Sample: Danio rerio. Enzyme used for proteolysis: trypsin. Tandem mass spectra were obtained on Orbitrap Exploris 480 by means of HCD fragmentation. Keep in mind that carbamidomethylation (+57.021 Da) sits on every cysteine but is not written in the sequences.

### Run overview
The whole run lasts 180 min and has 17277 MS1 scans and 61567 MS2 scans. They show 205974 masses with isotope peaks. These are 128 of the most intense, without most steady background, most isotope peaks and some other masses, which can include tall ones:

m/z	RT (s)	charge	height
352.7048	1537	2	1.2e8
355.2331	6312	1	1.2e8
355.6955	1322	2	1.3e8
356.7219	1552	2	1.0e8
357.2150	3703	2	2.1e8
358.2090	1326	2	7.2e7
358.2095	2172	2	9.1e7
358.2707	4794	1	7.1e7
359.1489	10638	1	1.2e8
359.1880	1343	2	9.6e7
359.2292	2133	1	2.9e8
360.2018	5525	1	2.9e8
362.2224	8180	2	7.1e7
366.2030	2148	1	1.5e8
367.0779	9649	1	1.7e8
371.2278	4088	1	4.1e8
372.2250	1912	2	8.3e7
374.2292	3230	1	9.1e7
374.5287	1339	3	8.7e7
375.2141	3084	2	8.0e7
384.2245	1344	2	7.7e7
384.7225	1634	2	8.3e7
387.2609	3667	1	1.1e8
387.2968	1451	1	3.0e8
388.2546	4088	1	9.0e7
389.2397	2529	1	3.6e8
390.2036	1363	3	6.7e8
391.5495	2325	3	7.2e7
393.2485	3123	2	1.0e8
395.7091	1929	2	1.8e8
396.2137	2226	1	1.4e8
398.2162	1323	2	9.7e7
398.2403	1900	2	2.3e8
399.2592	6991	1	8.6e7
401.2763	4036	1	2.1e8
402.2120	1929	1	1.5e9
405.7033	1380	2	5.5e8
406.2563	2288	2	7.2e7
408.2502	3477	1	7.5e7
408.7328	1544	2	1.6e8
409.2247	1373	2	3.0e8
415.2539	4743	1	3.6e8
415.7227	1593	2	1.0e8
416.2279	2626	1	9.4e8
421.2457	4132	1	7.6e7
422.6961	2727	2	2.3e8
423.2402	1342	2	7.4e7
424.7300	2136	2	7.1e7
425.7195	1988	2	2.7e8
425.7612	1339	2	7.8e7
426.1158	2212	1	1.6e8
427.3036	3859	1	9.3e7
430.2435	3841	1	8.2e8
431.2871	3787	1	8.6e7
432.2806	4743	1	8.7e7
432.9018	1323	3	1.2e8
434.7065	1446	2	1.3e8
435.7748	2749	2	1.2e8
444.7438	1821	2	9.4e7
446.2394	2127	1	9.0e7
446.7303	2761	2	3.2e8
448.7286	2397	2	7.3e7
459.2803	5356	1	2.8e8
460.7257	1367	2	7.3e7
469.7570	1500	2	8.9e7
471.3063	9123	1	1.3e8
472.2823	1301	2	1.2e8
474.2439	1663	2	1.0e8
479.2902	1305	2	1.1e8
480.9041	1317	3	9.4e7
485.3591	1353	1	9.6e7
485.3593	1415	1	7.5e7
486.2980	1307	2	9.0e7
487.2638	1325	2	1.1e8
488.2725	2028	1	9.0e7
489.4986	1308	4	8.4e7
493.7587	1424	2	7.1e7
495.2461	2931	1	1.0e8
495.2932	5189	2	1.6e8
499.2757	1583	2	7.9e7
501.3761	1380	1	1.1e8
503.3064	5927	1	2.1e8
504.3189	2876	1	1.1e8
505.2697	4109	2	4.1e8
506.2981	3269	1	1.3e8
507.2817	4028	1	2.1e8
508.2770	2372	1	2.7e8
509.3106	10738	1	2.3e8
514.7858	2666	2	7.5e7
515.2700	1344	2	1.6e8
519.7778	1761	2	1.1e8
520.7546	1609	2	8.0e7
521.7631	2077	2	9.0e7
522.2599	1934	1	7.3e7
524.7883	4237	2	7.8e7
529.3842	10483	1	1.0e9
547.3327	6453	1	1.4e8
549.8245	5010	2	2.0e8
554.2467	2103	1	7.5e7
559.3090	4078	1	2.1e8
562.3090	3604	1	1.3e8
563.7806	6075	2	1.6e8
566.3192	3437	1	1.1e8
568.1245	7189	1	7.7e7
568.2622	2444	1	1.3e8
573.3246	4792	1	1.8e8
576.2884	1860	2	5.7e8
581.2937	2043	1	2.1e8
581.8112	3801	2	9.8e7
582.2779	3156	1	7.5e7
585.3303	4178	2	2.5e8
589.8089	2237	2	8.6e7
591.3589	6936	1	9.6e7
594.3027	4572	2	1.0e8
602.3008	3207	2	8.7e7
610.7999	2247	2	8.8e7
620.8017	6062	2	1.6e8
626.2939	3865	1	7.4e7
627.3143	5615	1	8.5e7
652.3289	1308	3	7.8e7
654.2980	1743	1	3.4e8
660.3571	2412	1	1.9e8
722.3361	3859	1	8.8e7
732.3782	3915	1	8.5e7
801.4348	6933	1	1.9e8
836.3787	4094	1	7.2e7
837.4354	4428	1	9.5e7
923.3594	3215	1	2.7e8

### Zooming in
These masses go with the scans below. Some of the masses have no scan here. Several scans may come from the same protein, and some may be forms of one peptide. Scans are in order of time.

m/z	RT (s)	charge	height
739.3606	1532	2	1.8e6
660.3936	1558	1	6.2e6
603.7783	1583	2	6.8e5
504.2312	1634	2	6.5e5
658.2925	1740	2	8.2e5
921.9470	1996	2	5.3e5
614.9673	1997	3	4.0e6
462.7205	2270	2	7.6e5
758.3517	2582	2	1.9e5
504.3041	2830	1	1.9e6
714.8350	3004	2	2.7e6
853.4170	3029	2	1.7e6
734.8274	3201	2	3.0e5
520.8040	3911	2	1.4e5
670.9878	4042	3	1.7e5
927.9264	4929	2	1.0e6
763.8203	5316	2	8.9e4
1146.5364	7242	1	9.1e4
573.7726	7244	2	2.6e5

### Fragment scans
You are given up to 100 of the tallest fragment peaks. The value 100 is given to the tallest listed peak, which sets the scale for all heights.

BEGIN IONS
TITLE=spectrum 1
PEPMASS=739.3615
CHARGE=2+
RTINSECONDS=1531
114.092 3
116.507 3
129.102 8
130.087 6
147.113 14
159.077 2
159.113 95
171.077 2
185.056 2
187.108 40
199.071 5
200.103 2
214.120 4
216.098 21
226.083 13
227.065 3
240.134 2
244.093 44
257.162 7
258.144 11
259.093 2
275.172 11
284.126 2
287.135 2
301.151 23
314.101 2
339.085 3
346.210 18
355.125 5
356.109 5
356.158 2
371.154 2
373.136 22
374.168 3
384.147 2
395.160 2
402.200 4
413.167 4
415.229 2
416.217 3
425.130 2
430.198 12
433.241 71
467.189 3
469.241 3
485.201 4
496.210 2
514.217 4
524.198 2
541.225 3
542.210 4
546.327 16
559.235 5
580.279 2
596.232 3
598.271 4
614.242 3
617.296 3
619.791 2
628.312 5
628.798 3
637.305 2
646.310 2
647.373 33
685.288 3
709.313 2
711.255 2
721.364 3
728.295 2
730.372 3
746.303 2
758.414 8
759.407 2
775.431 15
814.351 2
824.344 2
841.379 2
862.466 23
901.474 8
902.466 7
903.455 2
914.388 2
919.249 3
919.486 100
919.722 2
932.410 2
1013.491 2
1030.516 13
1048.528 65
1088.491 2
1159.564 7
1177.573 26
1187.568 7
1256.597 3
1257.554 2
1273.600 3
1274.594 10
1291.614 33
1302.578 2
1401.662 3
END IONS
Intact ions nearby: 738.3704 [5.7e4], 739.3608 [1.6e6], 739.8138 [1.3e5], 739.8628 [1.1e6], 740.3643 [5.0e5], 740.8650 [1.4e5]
Candidates:
1. SVNEEGSQTISAQK, 0.99
Annotation:
129.102,y1-H2O
130.087,y1-NH3
147.113,y1
159.077,internal-SA
159.113,a2
187.108,b2
200.103,internal-AQ
214.120,internal-VN
216.098,internal-SQ
226.083,internal-NE-H2O
244.093,internal-NE
257.162,y2-H2O
258.144,y2-NH3
259.093,internal-EE
275.172,y2
284.126,b3-NH3
287.135,internal-SAQ
301.151,b3
346.210,y3
355.125,internal-NEE-H2O
373.136,internal-NEE
374.168,internal-GSQT
402.200,a4
413.167,b4-NH3
415.229,y4-H2O
416.217,y4-NH3
430.198,b4
433.241,y4
541.225,b5-H2O
542.210,b5-NH3
546.327,y5
559.235,b5
580.279,y11-H2O^2
637.305,y12-H2O^2
646.310,y12^2
647.373,y6
775.431,y7
862.466,y8
901.474,y9-H2O
902.466,y9-NH3
914.388,b9-H2O
919.486,y9
1030.516,y10-H2O
1048.528,y10
1159.564,y11-H2O
1177.573,y11
1273.600,y12-H2O
1274.594,y12-NH3
1291.614,y12

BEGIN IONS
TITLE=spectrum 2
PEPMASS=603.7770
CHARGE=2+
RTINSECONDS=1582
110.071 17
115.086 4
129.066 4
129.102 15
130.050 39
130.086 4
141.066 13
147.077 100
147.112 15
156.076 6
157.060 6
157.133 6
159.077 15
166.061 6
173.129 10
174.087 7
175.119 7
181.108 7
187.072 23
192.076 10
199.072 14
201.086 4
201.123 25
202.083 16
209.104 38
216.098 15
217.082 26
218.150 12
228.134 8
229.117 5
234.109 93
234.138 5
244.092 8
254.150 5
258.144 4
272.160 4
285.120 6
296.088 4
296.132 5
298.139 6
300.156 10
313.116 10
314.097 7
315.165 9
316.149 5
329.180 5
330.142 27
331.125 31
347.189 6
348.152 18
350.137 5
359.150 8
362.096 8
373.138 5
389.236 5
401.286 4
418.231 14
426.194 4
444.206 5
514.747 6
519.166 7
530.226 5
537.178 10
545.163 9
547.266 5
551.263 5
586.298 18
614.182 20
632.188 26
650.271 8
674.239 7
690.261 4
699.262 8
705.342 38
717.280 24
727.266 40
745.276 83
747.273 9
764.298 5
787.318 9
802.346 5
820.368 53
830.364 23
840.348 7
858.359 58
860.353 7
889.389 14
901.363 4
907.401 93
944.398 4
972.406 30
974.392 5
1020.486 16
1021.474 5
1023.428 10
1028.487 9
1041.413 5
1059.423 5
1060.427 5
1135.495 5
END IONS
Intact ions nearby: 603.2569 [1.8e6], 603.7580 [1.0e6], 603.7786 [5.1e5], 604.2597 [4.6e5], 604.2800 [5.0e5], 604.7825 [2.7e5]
Candidates:
1. ADLSDTGEAEAK, 0.99
Annotation:
129.102,y1-H2O
130.086,y1-NH3
147.112,y1
159.077,a2
187.072,b2
201.123,y2-NH3
218.150,y2
272.160,a3
298.139,internal-DLS-H2O
300.156,b3
316.149,internal-DLS
329.180,y3-H2O
347.189,y3
418.231,y4
547.266,y5
705.342,y7
802.346,y8-H2O
820.368,y8
860.353,b9
889.389,y9-H2O
907.401,y9
1020.486,y10
1060.427,b11
1135.495,y11

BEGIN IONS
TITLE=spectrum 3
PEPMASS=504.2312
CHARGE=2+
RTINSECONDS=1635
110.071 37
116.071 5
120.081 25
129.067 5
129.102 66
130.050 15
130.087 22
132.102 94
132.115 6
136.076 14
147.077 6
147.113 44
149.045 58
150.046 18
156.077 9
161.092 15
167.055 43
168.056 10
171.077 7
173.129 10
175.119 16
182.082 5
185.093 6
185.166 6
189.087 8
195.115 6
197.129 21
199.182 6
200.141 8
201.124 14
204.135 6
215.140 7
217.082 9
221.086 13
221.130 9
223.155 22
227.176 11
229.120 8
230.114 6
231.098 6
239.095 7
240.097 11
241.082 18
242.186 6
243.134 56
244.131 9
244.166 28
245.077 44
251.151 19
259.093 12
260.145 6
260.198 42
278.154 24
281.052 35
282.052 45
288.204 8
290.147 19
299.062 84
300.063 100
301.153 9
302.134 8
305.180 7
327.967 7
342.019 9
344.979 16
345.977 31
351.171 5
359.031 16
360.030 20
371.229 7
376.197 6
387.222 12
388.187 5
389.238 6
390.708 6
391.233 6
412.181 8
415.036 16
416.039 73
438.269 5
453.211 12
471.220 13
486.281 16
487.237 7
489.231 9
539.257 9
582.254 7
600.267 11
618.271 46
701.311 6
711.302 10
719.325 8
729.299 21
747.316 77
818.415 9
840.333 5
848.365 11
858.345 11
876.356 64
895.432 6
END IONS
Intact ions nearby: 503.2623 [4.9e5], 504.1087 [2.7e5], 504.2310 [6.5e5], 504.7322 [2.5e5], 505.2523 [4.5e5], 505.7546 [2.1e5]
Candidates:
1. KGDSTEEEL, 0.99
Annotation:
132.102,y1
243.134,y2-H2O
301.153,b3
388.187,b4
471.220,b5-H2O
489.231,b5
600.267,b6-H2O
618.271,b6
719.325,a7
729.299,b7-H2O
747.316,b7
848.365,a8
858.345,b8-H2O
876.356,b8

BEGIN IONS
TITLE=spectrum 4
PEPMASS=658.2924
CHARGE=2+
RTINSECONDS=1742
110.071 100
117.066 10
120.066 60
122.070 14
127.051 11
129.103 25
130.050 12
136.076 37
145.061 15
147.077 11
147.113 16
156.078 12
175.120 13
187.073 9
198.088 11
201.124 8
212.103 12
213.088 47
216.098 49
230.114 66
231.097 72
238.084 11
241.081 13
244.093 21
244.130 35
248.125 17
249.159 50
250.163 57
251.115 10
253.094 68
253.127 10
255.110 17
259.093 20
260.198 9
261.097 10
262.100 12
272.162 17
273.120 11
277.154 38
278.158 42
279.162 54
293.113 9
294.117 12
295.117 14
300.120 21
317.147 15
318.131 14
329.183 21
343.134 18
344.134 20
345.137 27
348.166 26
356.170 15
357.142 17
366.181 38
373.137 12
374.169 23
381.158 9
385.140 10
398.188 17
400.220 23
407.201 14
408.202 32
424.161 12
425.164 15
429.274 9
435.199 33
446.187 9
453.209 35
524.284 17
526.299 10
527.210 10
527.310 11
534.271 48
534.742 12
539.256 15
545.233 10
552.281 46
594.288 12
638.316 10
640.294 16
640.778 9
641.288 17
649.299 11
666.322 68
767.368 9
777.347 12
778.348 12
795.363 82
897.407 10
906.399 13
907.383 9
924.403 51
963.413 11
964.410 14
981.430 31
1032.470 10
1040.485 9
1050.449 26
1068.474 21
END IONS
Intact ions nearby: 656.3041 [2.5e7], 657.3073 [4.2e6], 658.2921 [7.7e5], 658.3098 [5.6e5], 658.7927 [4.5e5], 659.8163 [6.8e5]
Candidates:
1. HDLSVNEEGSQT, 0.99
Annotation:
110.071,imm H
117.066,internal-GS-CO
120.066,y1
127.051,internal-GS-H2O
145.061,internal-GS
187.073,internal-EG
198.088,internal-SQ-H2O
201.124,internal-LS
216.098,internal-SQ
230.114,y2-H2O
231.097,y2-NH3
241.081,internal-EE-H2O
244.093,internal-NE
248.125,y2
253.094,b2
255.110,internal-GSQ-H2O
259.093,internal-EE
273.120,internal-GSQ
317.147,y3-H2O
318.131,y3-NH3
348.166,b3-H2O
366.181,b3
373.137,internal-NEE
374.169,y4-H2O
398.188,b7^2
435.199,b4-H2O
453.209,b4
524.284,a5
534.271,b5-H2O
534.742,b10^2
552.281,b5
649.299,b6-NH3
666.322,b6
767.368,a7
777.347,b7-H2O
778.348,b7-NH3
795.363,b7
906.399,b8-H2O
907.383,b8-NH3
924.403,b8
963.413,b9-H2O
964.410,b9-NH3
981.430,b9
1050.449,b10-H2O
1068.474,b10

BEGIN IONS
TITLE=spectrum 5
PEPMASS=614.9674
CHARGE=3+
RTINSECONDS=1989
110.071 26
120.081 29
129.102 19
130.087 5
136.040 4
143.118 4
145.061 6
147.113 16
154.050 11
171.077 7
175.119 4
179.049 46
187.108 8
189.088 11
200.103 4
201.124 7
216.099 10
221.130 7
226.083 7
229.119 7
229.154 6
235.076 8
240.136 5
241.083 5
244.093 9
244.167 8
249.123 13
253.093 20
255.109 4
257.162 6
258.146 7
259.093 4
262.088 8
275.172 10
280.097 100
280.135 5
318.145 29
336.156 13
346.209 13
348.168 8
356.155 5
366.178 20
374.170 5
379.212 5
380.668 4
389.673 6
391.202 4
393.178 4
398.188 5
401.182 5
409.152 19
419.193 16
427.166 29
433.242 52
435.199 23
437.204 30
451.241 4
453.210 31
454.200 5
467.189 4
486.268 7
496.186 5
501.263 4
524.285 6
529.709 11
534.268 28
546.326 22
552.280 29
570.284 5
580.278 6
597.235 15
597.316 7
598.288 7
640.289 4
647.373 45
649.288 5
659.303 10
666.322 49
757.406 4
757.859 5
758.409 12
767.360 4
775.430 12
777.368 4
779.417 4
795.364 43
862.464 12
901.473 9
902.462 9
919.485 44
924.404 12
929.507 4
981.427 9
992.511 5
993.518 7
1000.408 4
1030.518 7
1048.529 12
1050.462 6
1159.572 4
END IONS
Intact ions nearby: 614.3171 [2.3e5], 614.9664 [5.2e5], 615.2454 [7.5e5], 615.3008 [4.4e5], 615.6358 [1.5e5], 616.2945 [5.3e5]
Compared with scan 1, the neutral mass is about 365.17 Da heavier. The peaks in common include that scan's y3, y4, y5, y6, y7, y8, y9 and y10. Moved by the same mass: that scan's b2 to 552.280 (b5 here), b3 to 666.322 (b6 here), b4 to 795.364 (b7 here), b5 to 924.404 (b8 here).
Candidates:
1. HDLSVNEEGSQTISAQK, 0.99
Annotation:
110.071,imm H
129.102,y1-H2O
130.087,y1-NH3
145.061,internal-GS
147.113,y1
187.108,internal-SV
200.103,internal-AQ
201.124,internal-LS
216.099,internal-SQ
226.083,internal-NE-H2O
229.119,internal-DL
241.083,internal-EE-H2O
244.093,internal-NE
253.093,b2
257.162,y2-H2O
258.146,y2-NH3
259.093,internal-EE
275.172,y2
346.209,y3
348.168,b3-H2O
366.178,b3
374.170,internal-GSQT
379.212,y7-H2O^2
389.673,b7-NH3^2
398.188,b7^2
433.242,y4
435.199,b4-H2O
451.241,y9-H2O^2
453.210,b4
524.285,a5
534.268,b5-H2O
546.326,y5
552.280,b5
640.289,b12-H2O^2
647.373,y6
649.288,b12^2
666.322,b6
758.409,y7-NH3
775.430,y7
795.364,b7
862.464,y8
901.473,y9-H2O
902.462,y9-NH3
919.485,y9
924.404,b8
981.427,b9
1030.518,y10-H2O
1048.529,y10
1159.572,y11-H2O

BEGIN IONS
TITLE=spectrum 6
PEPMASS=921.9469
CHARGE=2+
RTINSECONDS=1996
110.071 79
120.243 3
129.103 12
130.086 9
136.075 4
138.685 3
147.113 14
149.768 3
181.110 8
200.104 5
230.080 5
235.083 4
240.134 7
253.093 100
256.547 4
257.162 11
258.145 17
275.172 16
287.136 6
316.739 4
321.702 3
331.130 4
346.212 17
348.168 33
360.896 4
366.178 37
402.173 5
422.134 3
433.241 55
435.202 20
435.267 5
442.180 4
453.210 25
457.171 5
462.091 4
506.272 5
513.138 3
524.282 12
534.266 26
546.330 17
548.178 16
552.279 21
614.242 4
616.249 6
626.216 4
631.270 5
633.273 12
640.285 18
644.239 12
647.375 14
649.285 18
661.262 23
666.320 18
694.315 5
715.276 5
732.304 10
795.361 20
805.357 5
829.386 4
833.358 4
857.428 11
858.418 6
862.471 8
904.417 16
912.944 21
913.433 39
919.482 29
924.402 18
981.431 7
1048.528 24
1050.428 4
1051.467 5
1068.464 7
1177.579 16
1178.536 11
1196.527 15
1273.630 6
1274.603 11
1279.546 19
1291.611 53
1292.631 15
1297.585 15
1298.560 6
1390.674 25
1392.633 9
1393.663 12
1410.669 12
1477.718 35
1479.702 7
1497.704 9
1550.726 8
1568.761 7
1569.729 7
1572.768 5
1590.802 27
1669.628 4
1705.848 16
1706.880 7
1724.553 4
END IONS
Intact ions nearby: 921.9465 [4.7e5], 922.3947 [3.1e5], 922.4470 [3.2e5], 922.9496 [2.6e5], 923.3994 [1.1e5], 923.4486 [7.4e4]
Same neutral mass as scan 5, at another charge and at about the same time. Shared peaks include that scan's y2, y3, y4, y5, y6, y8, y9 and y10.
Candidates:
1. HDLSVNEEGSQTISAQK, 0.99
Annotation:
110.071,imm H
129.103,y1-H2O
130.086,y1-NH3
147.113,y1
200.104,internal-AQ
235.083,b2-H2O
253.093,b2
257.162,y2-H2O
258.145,y2-NH3
275.172,y2
287.136,internal-SAQ
346.212,y3
348.168,b3-H2O
366.178,b3
433.241,y4
435.202,b4-H2O
453.210,b4
524.282,a5
534.266,b5-H2O
546.330,y5
552.279,b5
640.285,b12-H2O^2
647.375,y6
649.285,b12^2
666.320,b6
795.361,b7
862.471,y8
912.944,p-H2O^2
913.433,p-NH3^2
919.482,y9
924.402,b8
981.431,b9
1048.528,y10
1050.428,b10-H2O
1068.464,b10
1177.579,y11
1196.527,b11
1274.603,y12-NH3
1279.546,b12-H2O
1291.611,y12
1297.585,b12
1390.674,y13
1392.633,b13-H2O
1410.669,b13
1477.718,y14
1497.704,b14
1550.726,b15-H2O
1572.768,y15-H2O
1590.802,y15
1705.848,y16

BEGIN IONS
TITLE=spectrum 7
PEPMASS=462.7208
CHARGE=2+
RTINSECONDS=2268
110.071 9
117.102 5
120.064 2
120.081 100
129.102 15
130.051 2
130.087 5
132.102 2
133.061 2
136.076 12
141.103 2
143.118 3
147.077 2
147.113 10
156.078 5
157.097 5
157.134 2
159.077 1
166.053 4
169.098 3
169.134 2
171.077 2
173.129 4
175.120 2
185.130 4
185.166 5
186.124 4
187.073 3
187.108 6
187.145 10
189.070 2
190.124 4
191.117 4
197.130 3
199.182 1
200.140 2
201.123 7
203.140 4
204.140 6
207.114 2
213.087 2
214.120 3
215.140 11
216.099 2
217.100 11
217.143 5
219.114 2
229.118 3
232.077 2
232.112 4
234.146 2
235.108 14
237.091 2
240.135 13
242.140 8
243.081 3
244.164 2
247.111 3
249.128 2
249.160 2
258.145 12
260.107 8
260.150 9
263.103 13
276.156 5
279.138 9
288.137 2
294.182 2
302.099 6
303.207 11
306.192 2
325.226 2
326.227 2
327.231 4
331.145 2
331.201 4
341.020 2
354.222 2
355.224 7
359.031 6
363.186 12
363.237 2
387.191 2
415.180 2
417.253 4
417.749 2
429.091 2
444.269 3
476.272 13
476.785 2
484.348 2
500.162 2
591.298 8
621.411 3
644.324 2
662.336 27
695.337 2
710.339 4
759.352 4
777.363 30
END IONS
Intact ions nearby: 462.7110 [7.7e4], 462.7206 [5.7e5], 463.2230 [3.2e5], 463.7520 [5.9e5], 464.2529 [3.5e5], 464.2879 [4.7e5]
Candidates:
1. FDADLSEK, 0.99
Annotation:
120.081,imm F
129.102,y1-H2O
130.087,y1-NH3
147.113,y1
159.077,internal-DA-CO
173.129,internal-LS-CO
187.073,internal-DA
201.123,internal-LS
229.118,internal-DL
235.108,a2
258.145,y2-H2O
263.103,b2
276.156,y2
302.099,internal-DAD
363.186,y3
415.180,internal-DADL
476.272,y4
591.298,y5
644.324,y6-H2O
662.336,y6
759.352,y7-H2O
777.363,y7

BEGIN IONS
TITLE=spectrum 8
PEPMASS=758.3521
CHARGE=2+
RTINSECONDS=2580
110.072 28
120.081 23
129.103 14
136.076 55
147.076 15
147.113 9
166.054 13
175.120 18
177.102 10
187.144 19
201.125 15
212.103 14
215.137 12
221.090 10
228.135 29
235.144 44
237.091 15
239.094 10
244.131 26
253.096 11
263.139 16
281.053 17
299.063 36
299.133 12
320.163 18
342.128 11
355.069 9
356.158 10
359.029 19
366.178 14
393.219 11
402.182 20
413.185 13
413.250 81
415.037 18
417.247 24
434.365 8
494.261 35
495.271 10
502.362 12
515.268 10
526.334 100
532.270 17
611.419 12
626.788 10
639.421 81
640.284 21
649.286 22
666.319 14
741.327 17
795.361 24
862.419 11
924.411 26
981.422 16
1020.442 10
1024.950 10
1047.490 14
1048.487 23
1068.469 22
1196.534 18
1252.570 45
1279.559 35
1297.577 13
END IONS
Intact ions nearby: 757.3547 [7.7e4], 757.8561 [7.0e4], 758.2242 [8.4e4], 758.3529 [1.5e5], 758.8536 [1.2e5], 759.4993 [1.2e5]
Relative to scan 4, this peptide measures about 200.12 Da heavier. Shared peaks include that scan's b2, b3, b6, b7, b8, b9 and b10.
Candidates:
1. HDLSVNEEGSQTIS, 0.99
Annotation:
110.072,imm H
201.125,y2-H2O
253.096,b2
366.178,b3
640.284,b12-H2O^2
649.286,b12^2
666.319,b6
795.361,b7
924.411,b8
981.422,b9
1068.469,b10
1196.534,b11
1279.559,b12-H2O
1297.577,b12

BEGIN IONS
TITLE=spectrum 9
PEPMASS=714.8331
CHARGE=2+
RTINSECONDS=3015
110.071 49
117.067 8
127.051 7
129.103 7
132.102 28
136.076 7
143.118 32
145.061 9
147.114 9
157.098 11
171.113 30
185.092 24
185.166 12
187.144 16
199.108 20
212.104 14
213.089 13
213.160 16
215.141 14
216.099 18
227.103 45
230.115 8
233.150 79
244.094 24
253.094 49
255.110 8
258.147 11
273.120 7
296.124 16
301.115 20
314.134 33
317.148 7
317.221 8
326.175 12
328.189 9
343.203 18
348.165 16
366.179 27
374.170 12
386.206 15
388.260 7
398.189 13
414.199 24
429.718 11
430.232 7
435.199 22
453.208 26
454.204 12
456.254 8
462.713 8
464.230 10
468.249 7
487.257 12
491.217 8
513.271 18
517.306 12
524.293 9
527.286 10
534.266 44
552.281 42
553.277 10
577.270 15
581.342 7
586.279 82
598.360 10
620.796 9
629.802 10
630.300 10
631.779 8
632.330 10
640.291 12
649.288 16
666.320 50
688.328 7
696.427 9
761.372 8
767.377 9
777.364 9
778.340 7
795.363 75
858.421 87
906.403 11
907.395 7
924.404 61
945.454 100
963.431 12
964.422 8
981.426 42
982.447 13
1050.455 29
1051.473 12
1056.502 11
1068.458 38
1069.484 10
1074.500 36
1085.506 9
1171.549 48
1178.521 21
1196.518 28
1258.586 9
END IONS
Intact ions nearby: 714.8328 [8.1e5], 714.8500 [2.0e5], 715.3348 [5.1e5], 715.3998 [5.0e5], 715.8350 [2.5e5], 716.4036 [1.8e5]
Against scan 8, this peptide measures about 87.04 Da lighter. The peaks in common include that scan's b3, b6, b7, b8, b9, b10, b11 and b12^2.
Candidates:
1. HDLSVNEEGSQTI, 0.99
Annotation:
110.071,imm H
117.067,internal-GS-CO
127.051,internal-GS-H2O
132.102,y1
145.061,internal-GS
212.104,internal-QT-H2O
215.141,y2-H2O
216.099,internal-SQ
230.115,internal-QT
233.150,y2
244.094,internal-NE
253.094,b2
255.110,internal-GSQ-H2O
273.120,internal-GSQ
317.148,internal-SQT
348.165,b3-H2O
366.179,b3
374.170,internal-GSQT
398.189,b7^2
430.232,y4-H2O
435.199,b4-H2O
453.208,b4
487.257,y5-H2O
491.217,b9^2
534.266,b5-H2O
552.281,b5
649.288,b12^2
666.320,b6
778.340,b7-NH3
795.363,b7
906.403,b8-H2O
924.404,b8
981.426,b9
1050.455,b10-H2O
1068.458,b10
1196.518,b11

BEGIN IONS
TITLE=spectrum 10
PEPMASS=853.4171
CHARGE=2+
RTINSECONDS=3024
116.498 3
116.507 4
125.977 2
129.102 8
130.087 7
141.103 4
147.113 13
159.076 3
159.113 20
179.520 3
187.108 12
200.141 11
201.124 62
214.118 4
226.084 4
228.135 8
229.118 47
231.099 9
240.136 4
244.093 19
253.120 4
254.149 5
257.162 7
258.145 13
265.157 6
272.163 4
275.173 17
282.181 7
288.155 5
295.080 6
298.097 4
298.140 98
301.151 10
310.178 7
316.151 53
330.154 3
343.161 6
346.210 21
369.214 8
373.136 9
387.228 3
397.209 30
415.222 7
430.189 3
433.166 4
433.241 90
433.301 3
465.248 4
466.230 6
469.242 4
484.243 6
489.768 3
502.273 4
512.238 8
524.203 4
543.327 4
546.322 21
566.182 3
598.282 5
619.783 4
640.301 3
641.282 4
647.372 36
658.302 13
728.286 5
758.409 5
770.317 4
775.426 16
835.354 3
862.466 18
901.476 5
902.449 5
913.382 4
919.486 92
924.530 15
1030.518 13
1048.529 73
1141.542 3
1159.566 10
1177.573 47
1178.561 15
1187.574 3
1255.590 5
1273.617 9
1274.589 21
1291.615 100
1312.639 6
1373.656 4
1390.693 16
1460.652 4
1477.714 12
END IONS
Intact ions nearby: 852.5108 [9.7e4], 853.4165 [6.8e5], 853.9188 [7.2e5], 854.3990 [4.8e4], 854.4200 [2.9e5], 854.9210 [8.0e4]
Against scan 6, this peptide measures about 137.06 Da lighter. Recurring here: that scan's y6, y8, y9, y10, y11, y12, y13 and y14. Moved by the same mass: that scan's b3 to 229.118 (b2 here), b4 to 316.151 (b3 here), b5 to 415.222 (b4 here), b7 to 658.302 (b6 here).
Candidates:
1. DLSVNEEGSQTISAQK, 0.99
Annotation:
129.102,y1-H2O
130.087,y1-NH3
147.113,y1
159.076,internal-SA
159.113,internal-SV-CO
187.108,internal-SV
201.124,a2
214.118,internal-VN
226.084,internal-NE-H2O
229.118,b2
244.093,internal-NE
254.149,internal-ISA-H2O
257.162,y2-H2O
258.145,y2-NH3
272.163,internal-ISA
275.173,y2
288.155,a3
298.140,b3-H2O
301.151,internal-SVN
316.151,b3
343.161,internal-VNE
346.210,y3
373.136,internal-NEE
397.209,b4-H2O
415.222,b4
433.241,y4
512.238,b5-NH3
546.322,y5
640.301,b6-H2O
641.282,b6-NH3
647.372,y6
658.302,b6
758.409,y7-NH3
770.317,b7-NH3
775.426,y7
862.466,y8
901.476,y9-H2O
902.449,y9-NH3
913.382,b9-H2O
919.486,y9
1030.518,y10-H2O
1048.529,y10
1159.566,y11-H2O
1177.573,y11
1255.590,b12-H2O
1273.617,y12-H2O
1274.589,y12-NH3
1291.615,y12
1373.656,y13-NH3
1390.693,y13
1477.714,y14

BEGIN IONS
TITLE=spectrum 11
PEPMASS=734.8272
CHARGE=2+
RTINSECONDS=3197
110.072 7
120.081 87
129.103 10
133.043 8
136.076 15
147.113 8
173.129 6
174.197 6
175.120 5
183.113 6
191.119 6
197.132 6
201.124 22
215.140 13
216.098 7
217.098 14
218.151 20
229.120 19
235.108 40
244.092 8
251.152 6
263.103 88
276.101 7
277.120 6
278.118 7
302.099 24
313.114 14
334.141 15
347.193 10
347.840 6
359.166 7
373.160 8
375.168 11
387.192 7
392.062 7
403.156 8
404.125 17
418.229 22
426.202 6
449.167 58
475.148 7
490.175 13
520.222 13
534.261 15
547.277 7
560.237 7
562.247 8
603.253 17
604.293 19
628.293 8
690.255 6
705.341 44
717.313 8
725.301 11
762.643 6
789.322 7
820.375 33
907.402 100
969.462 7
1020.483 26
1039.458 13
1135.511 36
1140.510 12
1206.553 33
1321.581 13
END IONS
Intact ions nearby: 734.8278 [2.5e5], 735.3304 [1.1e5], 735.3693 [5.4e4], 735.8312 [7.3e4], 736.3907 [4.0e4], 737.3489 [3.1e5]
Relative to scan 2, the neutral mass is about 262.10 Da heavier. The peaks in common include that scan's y3, y4, y5, y7, y8, y9, y10 and y11. Shifted by that mass: scan 2's b2 to 449.167 (b4 here), b3 to 562.247 (b5 here).
Candidates:
1. FDADLSDTGEAEAK, 0.99
Annotation:
120.081,imm F
129.103,y1-H2O
147.113,y1
201.124,y2-NH3
218.151,y2
229.120,internal-DL
235.108,a2
263.103,b2
302.099,internal-DAD
334.141,b3
347.193,y3
418.229,y4
449.167,b4
547.277,y5
562.247,b5
604.293,y6
705.341,y7
820.375,y8
907.402,y9
1020.483,y10
1135.511,y11
1206.553,y12
1321.581,y13

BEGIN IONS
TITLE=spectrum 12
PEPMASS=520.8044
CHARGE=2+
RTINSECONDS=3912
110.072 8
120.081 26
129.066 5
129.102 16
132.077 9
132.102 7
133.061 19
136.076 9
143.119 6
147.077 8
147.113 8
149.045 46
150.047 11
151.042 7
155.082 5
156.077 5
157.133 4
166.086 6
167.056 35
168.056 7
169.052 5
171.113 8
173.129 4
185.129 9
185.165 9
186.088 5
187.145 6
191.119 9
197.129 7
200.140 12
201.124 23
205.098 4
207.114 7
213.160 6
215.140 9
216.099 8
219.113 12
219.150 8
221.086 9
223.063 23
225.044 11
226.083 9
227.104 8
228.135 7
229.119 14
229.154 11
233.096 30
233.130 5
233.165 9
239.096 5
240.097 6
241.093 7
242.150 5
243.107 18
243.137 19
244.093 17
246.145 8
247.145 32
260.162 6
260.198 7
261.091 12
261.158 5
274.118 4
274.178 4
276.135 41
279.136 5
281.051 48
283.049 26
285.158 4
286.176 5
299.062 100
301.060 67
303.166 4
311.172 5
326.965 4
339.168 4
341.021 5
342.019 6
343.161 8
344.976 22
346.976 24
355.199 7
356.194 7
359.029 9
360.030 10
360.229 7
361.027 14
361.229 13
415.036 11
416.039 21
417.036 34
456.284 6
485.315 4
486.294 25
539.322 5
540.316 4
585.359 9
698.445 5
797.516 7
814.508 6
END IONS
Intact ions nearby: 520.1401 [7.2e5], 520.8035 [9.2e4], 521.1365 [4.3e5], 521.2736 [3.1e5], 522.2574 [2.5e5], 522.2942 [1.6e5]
Candidates:
1. NEVIVPEIK, 0.85
2. anything else, 0.15
Annotation:
129.102,y1-H2O
147.113,y1
216.099,a2
226.083,b2-H2O
244.093,b2
260.198,y2
343.161,b3
486.294,y4
585.359,y5
698.445,y6
797.516,y7

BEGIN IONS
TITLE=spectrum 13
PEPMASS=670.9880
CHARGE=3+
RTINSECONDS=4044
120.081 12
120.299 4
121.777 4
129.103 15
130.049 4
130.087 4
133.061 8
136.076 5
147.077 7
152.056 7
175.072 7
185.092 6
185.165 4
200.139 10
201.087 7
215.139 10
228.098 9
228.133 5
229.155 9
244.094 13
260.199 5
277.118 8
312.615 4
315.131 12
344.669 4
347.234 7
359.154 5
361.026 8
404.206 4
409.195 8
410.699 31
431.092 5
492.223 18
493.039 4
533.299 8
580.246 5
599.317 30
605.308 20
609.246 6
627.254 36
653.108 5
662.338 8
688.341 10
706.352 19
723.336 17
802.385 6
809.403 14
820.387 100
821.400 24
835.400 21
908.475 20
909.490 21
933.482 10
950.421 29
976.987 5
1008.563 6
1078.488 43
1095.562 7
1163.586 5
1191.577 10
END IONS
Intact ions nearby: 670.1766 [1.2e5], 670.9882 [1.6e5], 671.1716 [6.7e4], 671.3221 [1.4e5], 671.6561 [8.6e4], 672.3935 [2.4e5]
Candidates:
1. RYGDLTEDQLPSCESLK, 0.99
Annotation:
129.103,y1-H2O
130.087,y1-NH3
136.076,imm Y
185.092,internal-PS
215.139,internal-LT
244.094,internal-DQ
260.199,y2
344.669,b6-H2O^2
347.234,y3
409.195,b7-H2O^2
410.699,y7^2
492.223,b4
605.308,b5
688.341,b12^2
706.352,b6
723.336,y6
802.385,y7-H2O
820.387,y7
835.400,b7
933.482,y8
950.421,b8
1078.488,b9
1191.577,b10

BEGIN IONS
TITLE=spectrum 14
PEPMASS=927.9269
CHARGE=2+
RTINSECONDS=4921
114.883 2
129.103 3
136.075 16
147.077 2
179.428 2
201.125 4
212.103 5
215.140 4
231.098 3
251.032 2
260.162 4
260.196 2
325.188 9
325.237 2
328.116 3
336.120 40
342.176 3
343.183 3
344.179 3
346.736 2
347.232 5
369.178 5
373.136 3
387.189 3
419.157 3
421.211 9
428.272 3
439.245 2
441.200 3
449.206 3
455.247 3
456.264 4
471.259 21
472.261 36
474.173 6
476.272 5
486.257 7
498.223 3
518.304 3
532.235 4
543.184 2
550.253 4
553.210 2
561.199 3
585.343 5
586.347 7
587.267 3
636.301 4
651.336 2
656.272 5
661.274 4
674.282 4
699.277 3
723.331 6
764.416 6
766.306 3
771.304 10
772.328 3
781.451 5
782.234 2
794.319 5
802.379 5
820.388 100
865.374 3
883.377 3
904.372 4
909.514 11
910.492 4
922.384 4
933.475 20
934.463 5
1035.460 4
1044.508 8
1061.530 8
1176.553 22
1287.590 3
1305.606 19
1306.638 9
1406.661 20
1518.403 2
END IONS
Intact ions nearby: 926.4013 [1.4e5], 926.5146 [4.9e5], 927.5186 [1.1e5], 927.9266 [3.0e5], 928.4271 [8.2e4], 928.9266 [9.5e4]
Against scan 13, this peptide measures about 156.10 Da lighter. Recurring here: that scan's y2, y3, y6, y7 and y8. Moved by the same mass: that scan's b4 to 336.120 (b3 here), b5 to 449.206 (b4 here), b6 to 550.253 (b5 here), b8 to 794.319 (b7 here), b9 to 922.384 (b8 here).
Candidates:
1. YGDLTEDQLPSCESLK, 0.99
Annotation:
129.103,y1-H2O
136.075,imm Y
201.125,internal-SL
215.140,internal-LT
231.098,internal-TE
260.196,y2
336.120,b3
347.232,y3
373.136,internal-EDQ
387.189,internal-GDLT
421.211,a4
449.206,b4
476.272,y4
532.235,b5-H2O
550.253,b5
561.199,internal-PSCES
636.301,y5
661.274,b6-H2O
674.282,internal-PSCESL
723.331,y6
794.319,b7
802.379,y7-H2O
820.388,y7
904.372,b8-H2O
922.384,b8
933.475,y8
1035.460,b9
1044.508,y9-NH3
1061.530,y9
1176.553,y10
1287.590,y11-H2O
1305.606,y11
1406.661,y12

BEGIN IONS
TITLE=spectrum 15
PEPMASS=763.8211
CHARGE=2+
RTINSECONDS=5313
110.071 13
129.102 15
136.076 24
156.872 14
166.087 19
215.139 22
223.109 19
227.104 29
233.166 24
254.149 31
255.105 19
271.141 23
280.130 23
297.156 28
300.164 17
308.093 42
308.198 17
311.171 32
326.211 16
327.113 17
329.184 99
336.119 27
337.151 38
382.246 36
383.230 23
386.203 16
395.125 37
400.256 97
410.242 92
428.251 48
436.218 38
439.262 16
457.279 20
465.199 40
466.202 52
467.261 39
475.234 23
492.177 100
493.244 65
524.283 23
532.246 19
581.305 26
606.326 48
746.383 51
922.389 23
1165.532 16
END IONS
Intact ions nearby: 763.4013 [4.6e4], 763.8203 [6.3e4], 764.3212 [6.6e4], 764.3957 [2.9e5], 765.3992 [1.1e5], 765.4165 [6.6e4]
Against scan 14, this peptide measures about 328.21 Da lighter. Recurring here: that scan's b3 and b8. Shifted by that mass: scan 14's y5 to 308.093 (y2 here), y6 to 395.125 (y3 here), y7 to 492.177 (y4 here).
Candidates:
1. YGDLTEDQLPSCE, 0.90
Annotation:
136.076,imm Y
308.093,y2
336.119,b3
395.125,y3
492.177,y4
532.246,b5-H2O
922.389,b8

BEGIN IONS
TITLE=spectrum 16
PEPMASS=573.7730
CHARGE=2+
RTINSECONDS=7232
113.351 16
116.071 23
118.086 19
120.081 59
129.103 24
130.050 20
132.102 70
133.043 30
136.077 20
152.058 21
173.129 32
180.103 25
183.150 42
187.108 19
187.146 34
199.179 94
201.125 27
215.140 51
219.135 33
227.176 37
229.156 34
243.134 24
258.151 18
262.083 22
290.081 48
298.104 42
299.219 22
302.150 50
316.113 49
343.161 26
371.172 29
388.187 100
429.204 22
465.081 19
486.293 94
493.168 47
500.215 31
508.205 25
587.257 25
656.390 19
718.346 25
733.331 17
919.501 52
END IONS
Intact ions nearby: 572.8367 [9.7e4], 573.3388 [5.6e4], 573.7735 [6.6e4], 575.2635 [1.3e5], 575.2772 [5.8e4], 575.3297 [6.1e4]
Candidates:
1. EGELPICESL, 0.99
Annotation:
132.102,y1
133.043,imm C(cam)
201.125,y2-H2O
219.135,y2
298.104,b3-H2O
316.113,b3
429.204,b4
508.205,y4
718.346,y6

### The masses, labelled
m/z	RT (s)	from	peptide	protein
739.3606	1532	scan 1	SVNEEGSQTISAQK	ela3l
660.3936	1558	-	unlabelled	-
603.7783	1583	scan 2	ADLSDTGEAEAK	pgam1b
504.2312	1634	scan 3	KGDSTEEEL	rpl13
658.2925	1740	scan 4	HDLSVNEEGSQT	ela3l
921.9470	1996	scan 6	HDLSVNEEGSQTISAQK	ela3l
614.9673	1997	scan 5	HDLSVNEEGSQTISAQK	ela3l
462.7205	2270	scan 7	FDADLSEK	a variant or close relative of pgam1b
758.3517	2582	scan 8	HDLSVNEEGSQTIS	ela3l
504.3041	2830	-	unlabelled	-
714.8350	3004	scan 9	HDLSVNEEGSQTI	ela3l
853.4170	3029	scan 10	DLSVNEEGSQTISAQK	ela3l
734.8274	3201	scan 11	FDADLSDTGEAEAK	pgam1b
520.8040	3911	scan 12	NEVIVPEIK	a variant or close relative of pgam1b
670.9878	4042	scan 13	RYGDLTEDQLPSCESLK	pgam1b
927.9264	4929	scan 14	YGDLTEDQLPSCESLK	pgam1b
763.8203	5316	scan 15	YGDLTEDQLPSCE	pgam1b
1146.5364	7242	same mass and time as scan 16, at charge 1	EGELPICESL	a variant or close relative of pgam1b
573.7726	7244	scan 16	EGELPICESL	a variant or close relative of pgam1b

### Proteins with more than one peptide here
- Scans 1, 4, 5, 6, 8, 9 and 10: 6 peptides of Elastase 3 like isoform X1 (ela3l, A0A8M9QDY3). These scans cover residues 88-104 of its 270 residues.
- Scans 2, 7, 11, 12, 13, 14, 15 and 16: 8 peptides of Phosphoglycerate mutase (pgam1b, B8A4H6) or of its close relatives.